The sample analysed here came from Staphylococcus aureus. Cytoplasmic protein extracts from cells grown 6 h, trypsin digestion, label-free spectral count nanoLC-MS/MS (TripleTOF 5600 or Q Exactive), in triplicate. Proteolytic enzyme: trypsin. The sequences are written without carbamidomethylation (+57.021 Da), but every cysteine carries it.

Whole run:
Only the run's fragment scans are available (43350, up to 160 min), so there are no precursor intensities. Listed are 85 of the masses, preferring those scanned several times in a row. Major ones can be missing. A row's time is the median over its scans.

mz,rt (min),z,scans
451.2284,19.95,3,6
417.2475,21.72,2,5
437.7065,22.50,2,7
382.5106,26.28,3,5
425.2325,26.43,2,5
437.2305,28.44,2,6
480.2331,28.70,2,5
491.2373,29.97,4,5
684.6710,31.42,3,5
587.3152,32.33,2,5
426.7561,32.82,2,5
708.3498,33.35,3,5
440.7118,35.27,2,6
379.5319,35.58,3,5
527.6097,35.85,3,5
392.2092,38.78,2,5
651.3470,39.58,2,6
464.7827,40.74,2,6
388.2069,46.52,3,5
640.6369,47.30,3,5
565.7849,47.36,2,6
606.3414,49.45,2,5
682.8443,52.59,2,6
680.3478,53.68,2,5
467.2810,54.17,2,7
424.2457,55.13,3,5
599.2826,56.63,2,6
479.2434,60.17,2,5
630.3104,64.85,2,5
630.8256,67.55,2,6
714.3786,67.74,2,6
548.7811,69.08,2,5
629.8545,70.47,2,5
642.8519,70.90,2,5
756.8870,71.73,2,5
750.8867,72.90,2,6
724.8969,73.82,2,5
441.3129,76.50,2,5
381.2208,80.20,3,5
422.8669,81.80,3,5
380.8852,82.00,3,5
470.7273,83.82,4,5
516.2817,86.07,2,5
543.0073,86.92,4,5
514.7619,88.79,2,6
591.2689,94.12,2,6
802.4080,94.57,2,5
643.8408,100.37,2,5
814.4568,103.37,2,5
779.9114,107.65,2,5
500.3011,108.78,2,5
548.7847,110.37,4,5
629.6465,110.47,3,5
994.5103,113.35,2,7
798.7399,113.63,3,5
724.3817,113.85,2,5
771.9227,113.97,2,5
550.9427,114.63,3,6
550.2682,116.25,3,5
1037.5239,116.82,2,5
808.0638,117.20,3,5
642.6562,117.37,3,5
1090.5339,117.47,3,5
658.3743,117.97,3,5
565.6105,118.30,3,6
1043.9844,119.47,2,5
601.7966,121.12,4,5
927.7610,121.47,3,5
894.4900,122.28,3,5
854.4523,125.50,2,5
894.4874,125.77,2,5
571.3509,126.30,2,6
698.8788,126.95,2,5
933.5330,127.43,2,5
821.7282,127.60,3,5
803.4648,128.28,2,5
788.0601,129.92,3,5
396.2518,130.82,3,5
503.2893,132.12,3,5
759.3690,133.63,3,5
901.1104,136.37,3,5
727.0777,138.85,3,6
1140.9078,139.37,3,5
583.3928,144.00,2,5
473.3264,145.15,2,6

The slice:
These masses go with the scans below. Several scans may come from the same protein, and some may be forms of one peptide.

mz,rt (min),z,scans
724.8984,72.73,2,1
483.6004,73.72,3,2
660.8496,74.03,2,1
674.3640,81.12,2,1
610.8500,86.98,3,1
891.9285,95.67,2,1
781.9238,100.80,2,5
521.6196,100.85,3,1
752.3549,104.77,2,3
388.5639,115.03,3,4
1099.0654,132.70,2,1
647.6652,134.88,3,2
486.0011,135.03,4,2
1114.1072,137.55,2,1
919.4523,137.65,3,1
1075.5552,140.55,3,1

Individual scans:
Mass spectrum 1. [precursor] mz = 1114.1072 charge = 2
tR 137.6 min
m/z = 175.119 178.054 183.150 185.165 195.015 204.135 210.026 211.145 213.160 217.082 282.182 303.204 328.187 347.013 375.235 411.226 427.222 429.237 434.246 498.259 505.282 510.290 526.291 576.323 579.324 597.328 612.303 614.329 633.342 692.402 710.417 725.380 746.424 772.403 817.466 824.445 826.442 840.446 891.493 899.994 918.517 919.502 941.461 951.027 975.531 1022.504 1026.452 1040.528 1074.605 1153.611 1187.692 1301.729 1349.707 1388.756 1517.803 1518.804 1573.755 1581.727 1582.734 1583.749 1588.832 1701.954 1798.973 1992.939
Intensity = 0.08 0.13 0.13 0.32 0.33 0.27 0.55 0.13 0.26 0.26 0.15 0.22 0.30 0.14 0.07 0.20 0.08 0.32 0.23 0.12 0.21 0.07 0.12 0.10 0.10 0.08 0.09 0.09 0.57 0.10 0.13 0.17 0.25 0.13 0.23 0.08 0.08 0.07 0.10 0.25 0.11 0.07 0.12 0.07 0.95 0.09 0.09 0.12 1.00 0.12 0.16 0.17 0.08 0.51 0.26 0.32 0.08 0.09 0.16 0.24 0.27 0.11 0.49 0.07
What each peak is:
183.150  int(PL-CO)
185.165  a2
204.135  y2
211.145  int(PL)
213.160  b2
217.082  int(DT)
282.182  int(PLA)
303.204  y3
328.187  b3
411.226  b4-H2O
427.222  int(IDTP)
429.237  b4
434.246  y4
498.259  int(PLAES)
505.282  y5
526.291  b5
576.323  y6
612.303  int(PLAESN)
633.342  y7
692.402  b7-H2O
710.417  b7
746.424  y8
817.466  y9
891.493  y19-NH3++
899.994  y19++
918.517  y10
975.531  y11
1022.504  b10-H2O
1040.528  b10
1074.605  y12
1153.611  b11
1187.692  y13
1301.729  y14
1388.756  y15
1517.803  y16
1518.804  y16 M+1
1588.832  y17
1798.973  y19
Sequences that fit:
* VIDTPLAESNIVGTAIGAAMVGK	0.99
From: Pyruvate dehydrogenase E1 component subunit beta (bfmBAB, A0A2S6DCL9)

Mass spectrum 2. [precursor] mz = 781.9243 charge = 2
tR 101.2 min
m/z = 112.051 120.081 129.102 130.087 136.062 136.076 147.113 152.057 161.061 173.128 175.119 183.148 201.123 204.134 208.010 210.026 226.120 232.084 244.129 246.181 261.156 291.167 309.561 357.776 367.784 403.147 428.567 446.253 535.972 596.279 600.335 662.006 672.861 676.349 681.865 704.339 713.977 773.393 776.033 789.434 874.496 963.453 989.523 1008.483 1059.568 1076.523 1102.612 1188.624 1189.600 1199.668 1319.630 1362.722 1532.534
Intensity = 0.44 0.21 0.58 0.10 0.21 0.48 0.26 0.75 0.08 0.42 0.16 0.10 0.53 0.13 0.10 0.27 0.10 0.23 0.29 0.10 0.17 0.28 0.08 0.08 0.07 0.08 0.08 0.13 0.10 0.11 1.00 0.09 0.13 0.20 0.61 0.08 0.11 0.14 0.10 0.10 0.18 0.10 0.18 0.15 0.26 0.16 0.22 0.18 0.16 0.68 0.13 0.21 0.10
What each peak is:
136.076  imm. Y
173.128  a2
175.119  y1
201.123  b2
244.129  int(DK)
600.335  y10++
672.861  y11-H2O++
681.865  y11++
874.496  y7
989.523  y8
1102.612  y9
1199.668  y10
1362.722  y11
Sequences that fit:
* TVYPLDKETIIDR	0.99
From: Pyruvate dehydrogenase E1 component subunit beta (bfmBAB, A0A2S6DCL9)

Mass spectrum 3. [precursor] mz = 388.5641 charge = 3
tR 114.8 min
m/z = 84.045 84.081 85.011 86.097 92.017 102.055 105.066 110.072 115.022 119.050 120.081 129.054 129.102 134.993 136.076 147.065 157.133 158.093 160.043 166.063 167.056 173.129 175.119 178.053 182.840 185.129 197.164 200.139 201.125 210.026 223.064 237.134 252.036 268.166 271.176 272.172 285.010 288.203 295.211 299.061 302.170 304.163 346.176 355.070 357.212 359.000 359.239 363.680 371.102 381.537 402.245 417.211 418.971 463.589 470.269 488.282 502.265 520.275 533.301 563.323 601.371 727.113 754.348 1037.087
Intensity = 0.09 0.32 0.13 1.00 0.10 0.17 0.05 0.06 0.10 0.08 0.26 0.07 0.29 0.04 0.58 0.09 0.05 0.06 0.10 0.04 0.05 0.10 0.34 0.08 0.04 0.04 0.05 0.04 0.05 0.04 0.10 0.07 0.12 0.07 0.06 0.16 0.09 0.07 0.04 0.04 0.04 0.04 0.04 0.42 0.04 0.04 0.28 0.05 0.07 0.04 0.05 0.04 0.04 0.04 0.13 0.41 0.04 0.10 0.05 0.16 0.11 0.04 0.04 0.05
What each peak is:
84.045  imm. E-H2O
84.081  imm. K-NH3
86.097  imm. L/I
102.055  imm. E
136.076  imm. Y
157.133  int(AI-CO)
158.093  y1-NH3
173.129  int(LS-CO)
175.119  y1
185.129  int(AI)
200.139  b2
201.125  int(LS)
271.176  y2-NH3
288.203  y2
295.211  b3-H2O
359.239  y3
470.269  y4-H2O
488.282  y4
563.323  b5
601.371  y5
Sequences that fit:
* AKLSYLEAIR	0.99
From: Pyruvate dehydrogenase E1 component subunit beta (bfmBAB, A0A2S6DCL9)

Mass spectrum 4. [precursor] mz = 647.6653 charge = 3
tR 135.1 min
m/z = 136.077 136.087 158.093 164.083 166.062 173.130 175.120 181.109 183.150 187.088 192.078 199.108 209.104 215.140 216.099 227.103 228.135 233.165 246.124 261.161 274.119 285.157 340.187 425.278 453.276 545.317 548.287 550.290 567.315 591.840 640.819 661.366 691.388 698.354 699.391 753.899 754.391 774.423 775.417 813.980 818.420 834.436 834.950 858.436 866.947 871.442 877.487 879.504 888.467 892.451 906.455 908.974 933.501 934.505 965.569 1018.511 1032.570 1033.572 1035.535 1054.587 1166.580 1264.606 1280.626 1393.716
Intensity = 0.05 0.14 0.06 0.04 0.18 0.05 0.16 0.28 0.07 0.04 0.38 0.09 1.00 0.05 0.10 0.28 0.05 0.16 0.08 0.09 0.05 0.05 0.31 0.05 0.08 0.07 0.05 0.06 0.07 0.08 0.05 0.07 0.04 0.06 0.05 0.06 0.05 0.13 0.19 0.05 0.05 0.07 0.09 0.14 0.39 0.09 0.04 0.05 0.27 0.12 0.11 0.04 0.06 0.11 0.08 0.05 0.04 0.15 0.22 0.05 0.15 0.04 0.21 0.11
What each peak is:
158.093  y1-NH3
175.120  y1
181.109  a2
199.108  int(PE-CO)
209.104  b2
216.099  int(TN)
227.103  int(PE)
228.135  int(LN)
340.187  int(PEL)
453.276  int(PELL)
545.317  y4
548.287  b5
567.315  int(PELLN)
640.819  y10++
661.366  b6
698.354  int(PELLNM)
753.899  y12++
774.423  y6
775.417  b7
818.420  y13++
858.436  y14-NH3++
866.947  y14++
871.442  y7-NH3
888.467  y7
906.455  b8
1018.511  y8-NH3
1035.535  y8
1166.580  y9
1280.626  y10
1393.716  y11
Sequences that fit:
* AHPELLNMFNQTNQKR	0.99
From: nitric oxide dioxygenase (D7S40_06560, A0A641A8Y0)

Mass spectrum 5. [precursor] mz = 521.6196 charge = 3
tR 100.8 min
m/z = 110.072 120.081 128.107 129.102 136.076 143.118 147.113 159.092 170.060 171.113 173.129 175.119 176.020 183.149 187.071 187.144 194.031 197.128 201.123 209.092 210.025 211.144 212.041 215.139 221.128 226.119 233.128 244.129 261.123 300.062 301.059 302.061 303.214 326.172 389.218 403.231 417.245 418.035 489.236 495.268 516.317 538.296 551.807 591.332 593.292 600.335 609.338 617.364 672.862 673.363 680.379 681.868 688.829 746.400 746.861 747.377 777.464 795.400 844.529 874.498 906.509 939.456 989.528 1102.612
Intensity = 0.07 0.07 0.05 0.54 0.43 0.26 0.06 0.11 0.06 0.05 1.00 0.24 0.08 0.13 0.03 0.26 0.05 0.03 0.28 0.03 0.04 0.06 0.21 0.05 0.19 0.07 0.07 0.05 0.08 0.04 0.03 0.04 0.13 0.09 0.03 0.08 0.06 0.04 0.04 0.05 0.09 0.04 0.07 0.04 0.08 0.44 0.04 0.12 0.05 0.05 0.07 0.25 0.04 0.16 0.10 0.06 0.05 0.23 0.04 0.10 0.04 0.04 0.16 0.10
The same neutral mass as scan 2, at another charge and at about the same time. The peaks in common include scan 2's b2, y1, y7, y8, y9, y10++ and y11++.
What each peak is:
136.076  imm. Y
173.129  a2
175.119  y1
183.149  int(PL-CO)
187.144  int(TI-CO)
197.128  int(TI-H2O)
201.123  b2
211.144  int(PL)
215.139  int(TI)
233.128  int(YP-CO)
244.129  int(DK)
261.123  int(YP)
326.172  int(PLD)
403.231  y3
489.236  int(YPLD)
495.268  y8++
516.317  y4
551.807  y9++
591.332  y10-H2O++
600.335  y10++
617.364  y5
672.862  y11-H2O++
673.363  y11-H2O++ M+1
681.868  y11++
746.400  y6
874.498  y7
989.528  y8
1102.612  y9
Sequences that fit:
* TVYPLDKETIIDR	0.99
From: Pyruvate dehydrogenase E1 component subunit beta (bfmBAB, A0A2S6DCL9)

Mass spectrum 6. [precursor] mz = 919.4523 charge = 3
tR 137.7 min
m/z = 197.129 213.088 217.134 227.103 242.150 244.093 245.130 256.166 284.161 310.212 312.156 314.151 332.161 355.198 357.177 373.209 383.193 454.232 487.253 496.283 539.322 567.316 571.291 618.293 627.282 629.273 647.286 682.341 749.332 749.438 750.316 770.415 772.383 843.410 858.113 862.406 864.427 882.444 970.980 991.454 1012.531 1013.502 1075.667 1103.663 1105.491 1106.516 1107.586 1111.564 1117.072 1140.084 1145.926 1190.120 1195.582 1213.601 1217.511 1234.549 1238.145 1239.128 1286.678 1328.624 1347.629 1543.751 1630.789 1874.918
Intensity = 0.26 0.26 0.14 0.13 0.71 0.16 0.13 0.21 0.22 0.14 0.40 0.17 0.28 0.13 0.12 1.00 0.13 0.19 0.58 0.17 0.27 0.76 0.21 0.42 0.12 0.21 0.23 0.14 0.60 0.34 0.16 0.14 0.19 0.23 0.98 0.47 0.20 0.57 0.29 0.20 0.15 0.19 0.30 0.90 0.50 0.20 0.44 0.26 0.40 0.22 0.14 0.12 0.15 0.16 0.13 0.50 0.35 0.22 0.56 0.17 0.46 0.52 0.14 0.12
What each peak is:
197.129  int(VP)
213.088  int(PD)
217.134  int(PF-CO)
227.103  int(PE)
244.093  int(EN)
245.130  int(PF)
256.166  b3
284.161  int(VPS)
310.212  int(PVL)
312.156  int(PDV)
314.151  int(PFS-H2O)
332.161  int(PFS)
355.198  y3-H2O
357.177  int(LEN)
373.209  y3
383.193  int(APDV)
487.253  y4
539.322  a6
567.316  b6
618.293  y5
627.282  int(PDVPSM)
647.286  int(PSMPFS)
682.341  int(PVLENE)
749.332  y6
772.383  y13++
862.406  y7
864.427  b9-H2O
882.444  b9
991.454  y8
1105.491  y9
1195.582  b12-H2O
1213.601  b12
1217.511  y10-NH3
1234.549  y10
1347.629  y11
1543.751  y13
1630.789  y14
1874.918  y16
Sequences that fit:
* LAAPDVPSMPFSPVLENEIMMNPEK	0.99
From: Pyruvate dehydrogenase E1 component subunit beta (bfmBAB, A0A2S6DCL9)

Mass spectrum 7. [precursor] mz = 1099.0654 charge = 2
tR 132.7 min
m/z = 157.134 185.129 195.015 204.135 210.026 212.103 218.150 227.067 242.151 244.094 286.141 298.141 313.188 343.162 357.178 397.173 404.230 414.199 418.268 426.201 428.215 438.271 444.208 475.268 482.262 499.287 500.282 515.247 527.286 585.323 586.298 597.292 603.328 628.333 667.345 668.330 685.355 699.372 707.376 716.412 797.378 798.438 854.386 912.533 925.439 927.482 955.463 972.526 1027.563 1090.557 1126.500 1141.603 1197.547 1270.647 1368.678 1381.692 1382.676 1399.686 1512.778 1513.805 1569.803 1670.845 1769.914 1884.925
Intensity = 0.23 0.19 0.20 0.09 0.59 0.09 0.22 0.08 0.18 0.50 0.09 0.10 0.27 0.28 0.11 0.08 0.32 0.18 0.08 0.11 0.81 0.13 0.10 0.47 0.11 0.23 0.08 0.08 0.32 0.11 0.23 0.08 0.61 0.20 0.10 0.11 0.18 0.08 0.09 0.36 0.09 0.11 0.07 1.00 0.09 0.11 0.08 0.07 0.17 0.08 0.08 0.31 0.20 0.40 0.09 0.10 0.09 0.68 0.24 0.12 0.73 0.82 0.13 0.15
What each peak is:
157.134  a2
185.129  b2
218.150  y2
242.151  int(IQ)
244.094  int(QD)
313.188  b3
343.162  int(QDV)
357.178  int(IQD)
404.230  y3
426.201  int(NDPV)
428.215  b4
438.271  int(PVIQ)
444.208  int(QDVT)
475.268  y4
499.287  a5
527.286  b5
586.298  y5-NH3
603.328  y5
628.333  b6
667.345  b7-H2O
668.330  b7-NH3
685.355  b7
716.412  y6
798.438  b8
912.533  y8
927.482  b9
1027.563  y9
1090.557  precursor-NH3++
1141.603  y10
1270.647  y11
1381.692  y12-H2O
1382.676  y12-NH3
1399.686  y12
1512.778  y13
1569.803  y14
1670.845  y15
1769.914  y16
1884.925  y17
Sequences that fit:
* AIQDVTGLEENDPVIQAWAK	0.99
From: nitric oxide dioxygenase (D7S40_06560, A0A641A8Y0)

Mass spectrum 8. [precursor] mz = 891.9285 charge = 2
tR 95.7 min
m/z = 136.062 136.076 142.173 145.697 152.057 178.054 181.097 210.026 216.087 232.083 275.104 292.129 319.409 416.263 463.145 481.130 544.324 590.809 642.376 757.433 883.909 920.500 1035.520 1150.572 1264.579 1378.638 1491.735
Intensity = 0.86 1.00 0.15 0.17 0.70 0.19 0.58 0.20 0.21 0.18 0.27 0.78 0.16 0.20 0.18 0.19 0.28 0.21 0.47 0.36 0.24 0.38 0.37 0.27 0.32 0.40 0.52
What each peak is:
136.076  imm. Y
275.104  b2-NH3
292.129  b2
416.263  y3
544.324  y4
757.433  y6
920.500  y7
1035.520  y8
1264.579  y10
1378.638  y11
1491.735  y12
Sequences that fit:
* YQLNNDDYNVQQLR	0.99
From: Uncharacterized lipoprotein SAV2485 (SAV2485, Q99RE8)

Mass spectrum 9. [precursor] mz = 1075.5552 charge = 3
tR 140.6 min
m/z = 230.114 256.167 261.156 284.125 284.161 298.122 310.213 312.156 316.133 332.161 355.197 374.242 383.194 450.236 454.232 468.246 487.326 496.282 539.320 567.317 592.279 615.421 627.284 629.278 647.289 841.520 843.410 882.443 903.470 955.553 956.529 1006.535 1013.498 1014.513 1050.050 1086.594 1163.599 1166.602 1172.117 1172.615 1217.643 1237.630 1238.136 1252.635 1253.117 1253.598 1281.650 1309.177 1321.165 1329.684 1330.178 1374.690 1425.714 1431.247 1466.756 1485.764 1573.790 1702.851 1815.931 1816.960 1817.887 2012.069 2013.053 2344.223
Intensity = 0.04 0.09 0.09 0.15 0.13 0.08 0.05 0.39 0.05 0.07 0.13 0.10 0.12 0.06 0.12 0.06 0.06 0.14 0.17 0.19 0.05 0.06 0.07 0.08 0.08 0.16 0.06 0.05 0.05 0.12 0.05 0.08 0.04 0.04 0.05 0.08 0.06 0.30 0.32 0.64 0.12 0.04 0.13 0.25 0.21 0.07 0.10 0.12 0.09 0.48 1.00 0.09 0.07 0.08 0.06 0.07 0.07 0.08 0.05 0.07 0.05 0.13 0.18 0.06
Relative to scan 6, the neutral mass is about 468.31 Da heavier. The peaks in common include that scan's b3, b6 and b9. Moved by the same mass: that scan's y3 to 841.520 (y7 here), y4 to 955.553 (y8 here), y5 to 1086.594 (y9 here), y6 to 1217.643 (y10 here), y9 to 1573.790 (y13 here).
What each peak is:
256.167  b3
261.156  y2
284.125  int(APD)
284.161  int(VPS)
298.122  int(PSM-H2O)
310.213  int(PVL)
312.156  int(PDV)
316.133  int(PSM)
332.161  int(PFS)
355.197  int(PEK)
374.242  y3
383.194  int(APDV)
450.236  b5-H2O
468.246  b5
487.326  y4
539.320  a6
567.317  b6
615.421  y5
627.284  int(PDVPSM)
647.289  int(PSMPFS)
841.520  y7
843.410  y14-NH3++
882.443  b9
955.553  y8
1006.535  y17++
1050.050  y18++
1086.594  y9
1163.599  y20-NH3++
1172.117  y20++
1172.615  y20++ M+1
1217.643  y10
1237.630  y21++
1321.165  y23-NH3++
1329.684  y23++
1330.178  y23++ M+1
1573.790  y13
1702.851  y14
1815.931  y15
2012.069  y17
Sequences that fit:
* LAAPDVPSMPFSPVLENEIMMNPEKILNK	0.99
From: Pyruvate dehydrogenase E1 component subunit beta (bfmBAB, A0A2S6DCL9)

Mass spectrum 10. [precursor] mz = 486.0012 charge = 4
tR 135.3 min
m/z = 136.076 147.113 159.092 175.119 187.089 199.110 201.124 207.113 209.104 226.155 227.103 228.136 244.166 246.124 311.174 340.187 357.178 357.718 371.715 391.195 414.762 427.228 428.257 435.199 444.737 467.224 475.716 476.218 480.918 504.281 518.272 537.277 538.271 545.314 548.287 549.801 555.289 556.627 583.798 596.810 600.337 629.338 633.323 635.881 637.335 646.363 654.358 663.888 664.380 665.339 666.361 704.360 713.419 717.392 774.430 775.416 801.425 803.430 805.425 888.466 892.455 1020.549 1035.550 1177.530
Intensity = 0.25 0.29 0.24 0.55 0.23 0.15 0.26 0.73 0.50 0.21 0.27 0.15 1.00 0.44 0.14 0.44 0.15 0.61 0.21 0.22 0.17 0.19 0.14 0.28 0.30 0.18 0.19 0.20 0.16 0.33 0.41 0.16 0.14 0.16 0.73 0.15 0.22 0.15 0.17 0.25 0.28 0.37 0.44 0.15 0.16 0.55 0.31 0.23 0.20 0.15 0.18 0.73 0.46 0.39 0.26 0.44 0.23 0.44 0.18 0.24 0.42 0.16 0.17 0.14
The same neutral mass as scan 4, at another charge and at about the same time. Recurring here: scan 4's b2, b5, b7, y1, y4, y6, y7 and y8.
What each peak is:
175.119  y1
209.104  b2
340.187  int(PEL)
435.199  b4
444.737  y7++
518.272  y8++
545.314  y4
548.287  b5
583.798  y9++
629.338  y5-NH3
646.363  y5
774.430  y6
775.416  b7
888.466  y7
1035.550  y8
Sequences that fit:
* AHPELLNMFNQTNQKR	0.99
From: nitric oxide dioxygenase (D7S40_06560, A0A641A8Y0)

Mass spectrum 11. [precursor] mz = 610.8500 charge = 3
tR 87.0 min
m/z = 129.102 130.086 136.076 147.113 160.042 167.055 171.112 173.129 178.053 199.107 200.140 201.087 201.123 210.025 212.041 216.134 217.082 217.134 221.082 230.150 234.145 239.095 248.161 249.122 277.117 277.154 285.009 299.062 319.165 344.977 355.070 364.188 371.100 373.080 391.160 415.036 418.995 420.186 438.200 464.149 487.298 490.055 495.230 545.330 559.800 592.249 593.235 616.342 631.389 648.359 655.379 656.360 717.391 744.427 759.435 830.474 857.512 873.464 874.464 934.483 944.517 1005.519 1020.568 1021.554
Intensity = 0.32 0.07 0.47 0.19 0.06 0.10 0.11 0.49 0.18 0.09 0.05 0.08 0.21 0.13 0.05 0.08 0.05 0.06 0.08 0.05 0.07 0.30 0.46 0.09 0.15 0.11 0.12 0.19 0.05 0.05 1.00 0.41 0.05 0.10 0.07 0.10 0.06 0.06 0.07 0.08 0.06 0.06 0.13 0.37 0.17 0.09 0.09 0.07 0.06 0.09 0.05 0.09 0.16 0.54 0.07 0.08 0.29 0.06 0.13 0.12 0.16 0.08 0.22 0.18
What each peak is: nothing assigned
Sequences that fit: none found
Some peaks fit a peptide that may have been co-isolated: SLYIAQPTISK/2 at m/z 610.85, with y1 147.113, b2 201.123, y2 234.145, b3 364.188, y5 545.330, y7 744.427, y8 857.512, b8 874.464, y9 1020.568

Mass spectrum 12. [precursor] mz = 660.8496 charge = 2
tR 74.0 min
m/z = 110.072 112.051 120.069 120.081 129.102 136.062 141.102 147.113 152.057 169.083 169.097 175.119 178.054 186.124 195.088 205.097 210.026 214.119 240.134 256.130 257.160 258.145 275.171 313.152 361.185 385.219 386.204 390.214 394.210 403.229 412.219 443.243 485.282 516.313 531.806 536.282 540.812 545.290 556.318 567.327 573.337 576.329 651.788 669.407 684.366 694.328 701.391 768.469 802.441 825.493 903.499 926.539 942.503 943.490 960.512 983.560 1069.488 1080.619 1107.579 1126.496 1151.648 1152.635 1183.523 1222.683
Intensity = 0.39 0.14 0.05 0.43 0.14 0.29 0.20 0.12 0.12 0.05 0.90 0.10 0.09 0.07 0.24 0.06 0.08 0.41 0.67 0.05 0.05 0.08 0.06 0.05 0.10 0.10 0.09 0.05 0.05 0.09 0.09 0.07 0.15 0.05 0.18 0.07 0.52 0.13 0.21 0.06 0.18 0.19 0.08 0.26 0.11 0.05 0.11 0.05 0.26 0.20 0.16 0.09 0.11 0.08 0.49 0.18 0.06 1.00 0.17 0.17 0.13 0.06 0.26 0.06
What each peak is:
120.081  imm. F
129.102  y1-H2O
147.113  y1
186.124  a3
214.119  b3
257.160  y2-H2O
258.145  y2-NH3
275.171  y2
361.185  b4
385.219  y3-H2O
386.204  y3-NH3
403.229  y3
443.243  y8-H2O++
516.313  y4
545.290  y10-H2O++
573.337  y5
684.366  y6-NH3
701.391  y6
802.441  y7
942.503  y9-H2O
943.490  y9-NH3
960.512  y9
1107.579  y10
Sequences that fit:
* GGVFGTTQGLQQK	0.99
From: Pyruvate dehydrogenase E1 component subunit beta (bfmBAB, A0A2S6DCL9)

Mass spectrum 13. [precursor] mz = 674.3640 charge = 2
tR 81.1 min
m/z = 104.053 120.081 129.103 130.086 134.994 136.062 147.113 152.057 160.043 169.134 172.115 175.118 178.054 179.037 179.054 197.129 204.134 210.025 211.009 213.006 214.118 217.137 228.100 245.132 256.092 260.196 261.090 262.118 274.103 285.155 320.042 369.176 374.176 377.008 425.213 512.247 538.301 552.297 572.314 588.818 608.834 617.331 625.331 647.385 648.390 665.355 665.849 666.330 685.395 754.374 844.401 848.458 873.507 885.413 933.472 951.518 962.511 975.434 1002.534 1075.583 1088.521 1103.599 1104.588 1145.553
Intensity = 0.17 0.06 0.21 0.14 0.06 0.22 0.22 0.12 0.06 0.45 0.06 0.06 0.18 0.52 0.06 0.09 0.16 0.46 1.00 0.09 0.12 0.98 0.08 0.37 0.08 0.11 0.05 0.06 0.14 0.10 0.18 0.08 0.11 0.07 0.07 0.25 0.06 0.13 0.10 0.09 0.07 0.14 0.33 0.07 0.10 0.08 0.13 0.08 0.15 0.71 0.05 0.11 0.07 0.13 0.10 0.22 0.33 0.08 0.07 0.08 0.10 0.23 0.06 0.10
What each peak is:
104.053  imm. M
129.103  y1-H2O
130.086  y1-NH3
147.113  y1
217.137  a2
245.132  b2
260.196  y2
552.297  y9++
608.834  y10++
665.355  precursor-H2O++
665.849  precursor-NH3++
873.507  y7
975.434  b8
1002.534  y8
1088.521  b9
1103.599  y9
Sequences that fit:
* MLTEQEKDIIK	0.99
From: nitric oxide dioxygenase (D7S40_06560, A0A641A8Y0)

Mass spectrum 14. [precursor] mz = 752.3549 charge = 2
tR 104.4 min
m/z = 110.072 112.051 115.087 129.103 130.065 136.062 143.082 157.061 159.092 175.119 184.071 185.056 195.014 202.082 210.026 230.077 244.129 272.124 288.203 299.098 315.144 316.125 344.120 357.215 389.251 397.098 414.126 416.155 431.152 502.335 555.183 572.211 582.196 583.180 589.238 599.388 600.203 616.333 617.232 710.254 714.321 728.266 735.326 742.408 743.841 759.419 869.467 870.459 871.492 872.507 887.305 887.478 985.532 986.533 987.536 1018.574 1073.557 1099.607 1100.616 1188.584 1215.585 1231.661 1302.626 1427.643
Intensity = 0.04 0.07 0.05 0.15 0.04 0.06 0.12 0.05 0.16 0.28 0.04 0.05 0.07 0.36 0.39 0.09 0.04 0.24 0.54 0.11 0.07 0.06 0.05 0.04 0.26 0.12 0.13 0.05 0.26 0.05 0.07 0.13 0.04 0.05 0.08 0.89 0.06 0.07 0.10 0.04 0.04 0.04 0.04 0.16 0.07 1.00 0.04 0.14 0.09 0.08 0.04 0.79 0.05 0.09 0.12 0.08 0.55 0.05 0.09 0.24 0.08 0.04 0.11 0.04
What each peak is:
159.092  imm. W
175.119  y1
184.071  b2-H2O
185.056  b2-NH3
202.082  b2
230.077  int(ND)
288.203  y2
299.098  b3-NH3
315.144  int(WQ)
316.125  b3
344.120  int(NND)
389.251  y3
414.126  b4-NH3
416.155  int(NDW)
431.152  b4
502.335  y4
589.238  a5
599.388  y5
600.203  b5-NH3
617.232  b5
728.266  b6-NH3
743.841  precursor-NH3++
759.419  y6
869.467  y7-H2O
887.305  b7-H2O
887.478  y7
1073.557  y8
1188.584  y9
1302.626  y10
Sequences that fit:
* SNNDWQCPLTIR	0.99
From: Pyruvate dehydrogenase E1 component subunit beta (bfmBAB, A0A2S6DCL9)

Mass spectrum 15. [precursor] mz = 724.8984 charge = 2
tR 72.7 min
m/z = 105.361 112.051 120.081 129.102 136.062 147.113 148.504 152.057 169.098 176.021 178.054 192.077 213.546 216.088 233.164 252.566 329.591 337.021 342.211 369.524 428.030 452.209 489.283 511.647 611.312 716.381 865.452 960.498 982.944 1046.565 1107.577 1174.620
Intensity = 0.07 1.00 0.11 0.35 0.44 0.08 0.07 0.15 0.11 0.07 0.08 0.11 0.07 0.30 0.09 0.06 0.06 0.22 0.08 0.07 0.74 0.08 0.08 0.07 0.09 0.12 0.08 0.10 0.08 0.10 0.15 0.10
Relative to scan 12, this peptide measures about 128.10 Da heavier. Shared peaks include scan 12's y1, y9 and y10. Moved by the same mass: scan 12's b3 to 342.211 (b4 here), b4 to 489.283 (b5 here).
What each peak is:
120.081  imm. F
129.102  y1-H2O
147.113  y1
169.098  b2-NH3
342.211  b4
489.283  b5
716.381  precursor-NH3++
960.498  y9
1046.565  b11
1107.577  y10
1174.620  b12
Sequences that fit:
* KGGVFGTTQGLQQK	0.90
From: Pyruvate dehydrogenase E1 component subunit beta (bfmBAB, A0A2S6DCL9)

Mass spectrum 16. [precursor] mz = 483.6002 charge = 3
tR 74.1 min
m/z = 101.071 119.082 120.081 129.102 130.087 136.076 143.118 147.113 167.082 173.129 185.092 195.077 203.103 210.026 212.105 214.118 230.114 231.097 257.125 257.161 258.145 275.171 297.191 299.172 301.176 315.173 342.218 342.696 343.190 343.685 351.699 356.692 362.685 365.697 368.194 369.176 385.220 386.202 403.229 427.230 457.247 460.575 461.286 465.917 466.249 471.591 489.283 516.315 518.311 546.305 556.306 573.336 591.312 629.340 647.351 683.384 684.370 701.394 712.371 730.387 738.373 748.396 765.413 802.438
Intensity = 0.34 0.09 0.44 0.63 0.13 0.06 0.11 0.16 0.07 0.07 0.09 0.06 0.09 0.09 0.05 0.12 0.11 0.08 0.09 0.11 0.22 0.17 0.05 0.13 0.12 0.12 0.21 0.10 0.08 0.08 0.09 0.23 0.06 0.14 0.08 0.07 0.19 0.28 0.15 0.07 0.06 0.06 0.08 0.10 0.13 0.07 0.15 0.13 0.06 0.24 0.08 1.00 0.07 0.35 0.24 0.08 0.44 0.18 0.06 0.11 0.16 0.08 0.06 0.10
Same neutral mass as scan 15, at another charge. Recurring here: scan 15's b4, b5 and y1.
What each peak is:
101.071  imm. Q
120.081  imm. F
129.102  y1-H2O
130.087  y1-NH3
147.113  y1
185.092  int(TT-H2O)
203.103  int(TT)
212.105  int(TQ-H2O)
214.118  int(GGV)
230.114  int(TQ)
257.125  int(QQ)
257.161  y2-H2O
258.145  y2-NH3
275.171  y2
299.172  int(QGL)
315.173  b7-H2O++
342.218  b4
365.697  b8-H2O++
385.220  y3-H2O
386.202  y3-NH3
403.229  y3
427.230  int(QGLQ)
461.286  a5
489.283  b5
516.315  y4
518.311  a6
546.305  b6
556.306  y5-NH3
573.336  y5
629.340  b7-H2O
647.351  b7
684.370  y6-NH3
701.394  y6
730.387  b8-H2O
748.396  b8
802.438  y7
Sequences that fit:
* KGGVFGTTQGLQQK	0.99
From: Pyruvate dehydrogenase E1 component subunit beta (bfmBAB, A0A2S6DCL9)

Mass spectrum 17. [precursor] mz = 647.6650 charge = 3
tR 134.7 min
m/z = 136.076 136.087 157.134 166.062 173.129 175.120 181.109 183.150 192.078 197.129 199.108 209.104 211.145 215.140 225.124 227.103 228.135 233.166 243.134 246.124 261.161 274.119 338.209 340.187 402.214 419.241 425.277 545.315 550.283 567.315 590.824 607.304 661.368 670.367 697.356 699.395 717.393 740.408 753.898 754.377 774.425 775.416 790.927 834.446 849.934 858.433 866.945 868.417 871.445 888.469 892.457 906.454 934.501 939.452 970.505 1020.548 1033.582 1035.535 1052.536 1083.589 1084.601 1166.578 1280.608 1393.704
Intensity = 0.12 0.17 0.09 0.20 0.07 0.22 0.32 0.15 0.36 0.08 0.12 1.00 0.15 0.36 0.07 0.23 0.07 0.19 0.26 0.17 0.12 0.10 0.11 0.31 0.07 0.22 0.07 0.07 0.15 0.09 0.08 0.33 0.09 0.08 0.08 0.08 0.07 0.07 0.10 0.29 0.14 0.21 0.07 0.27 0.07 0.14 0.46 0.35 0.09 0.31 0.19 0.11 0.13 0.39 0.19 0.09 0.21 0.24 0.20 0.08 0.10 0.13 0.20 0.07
The same precursor as scan 4 and at about the same time. Shared peaks include scan 4's y4, y6, y7, y8, y9, y11, y12++ and y14++.
What each peak is:
175.120  y1
181.109  a2
209.104  b2
340.187  int(PEL)
545.315  y4
567.315  int(PELLN)
661.368  b6
697.356  y11++
753.898  y12++
774.425  y6
775.416  b7
858.433  y14-NH3++
866.945  y14++
871.445  y7-NH3
888.469  y7
906.454  b8
1035.535  y8
1166.578  y9
1393.704  y11
Sequences that fit:
* AHPELLNMFNQTNQKR	0.99
From: nitric oxide dioxygenase (D7S40_06560, A0A641A8Y0)

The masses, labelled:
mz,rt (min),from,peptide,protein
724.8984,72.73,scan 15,KGGVFGTTQGLQQK,bfmBAB
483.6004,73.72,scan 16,KGGVFGTTQGLQQK,bfmBAB
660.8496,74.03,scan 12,GGVFGTTQGLQQK,bfmBAB
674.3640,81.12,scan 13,MLTEQEKDIIK,nitric oxide dioxygenase (A0A641A8Y0)
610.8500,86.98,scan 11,unknown,-
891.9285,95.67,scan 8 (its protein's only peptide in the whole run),YQLNNDDYNVQQLR,SAV2485 (rests on one peptide)
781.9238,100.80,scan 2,TVYPLDKETIIDR,bfmBAB
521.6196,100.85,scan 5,TVYPLDKETIIDR,bfmBAB
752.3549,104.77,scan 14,SNNDWQCPLTIR,bfmBAB
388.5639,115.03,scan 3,AKLSYLEAIR,bfmBAB
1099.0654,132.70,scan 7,AIQDVTGLEENDPVIQAWAK,nitric oxide dioxygenase (A0A641A8Y0)
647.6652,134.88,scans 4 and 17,AHPELLNMFNQTNQKR,nitric oxide dioxygenase (A0A641A8Y0)
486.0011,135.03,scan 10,AHPELLNMFNQTNQKR,nitric oxide dioxygenase (A0A641A8Y0)
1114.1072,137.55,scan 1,VIDTPLAESNIVGTAIGAAMVGK,bfmBAB
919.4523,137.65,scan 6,LAAPDVPSMPFSPVLENEIMMNPEK,bfmBAB
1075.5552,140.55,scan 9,LAAPDVPSMPFSPVLENEIMMNPEKILNK,bfmBAB

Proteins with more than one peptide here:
- Scans 1, 2, 3, 5, 6, 9, 12, 14, 15 and 16: 8 peptides of Pyruvate dehydrogenase E1 component subunit beta (bfmBAB, A0A2S6DCL9). These scans cover residues 2-11, 34-47, 53-75, 105-116, 238-250 and 292-320 of its 327 residues.
- Scans 4, 7, 10, 13 and 17: 3 peptides of nitric oxide dioxygenase (D7S40_06560, A0A641A8Y0). These scans cover residues 1-11, 35-50 and 105-124 of its 381 residues.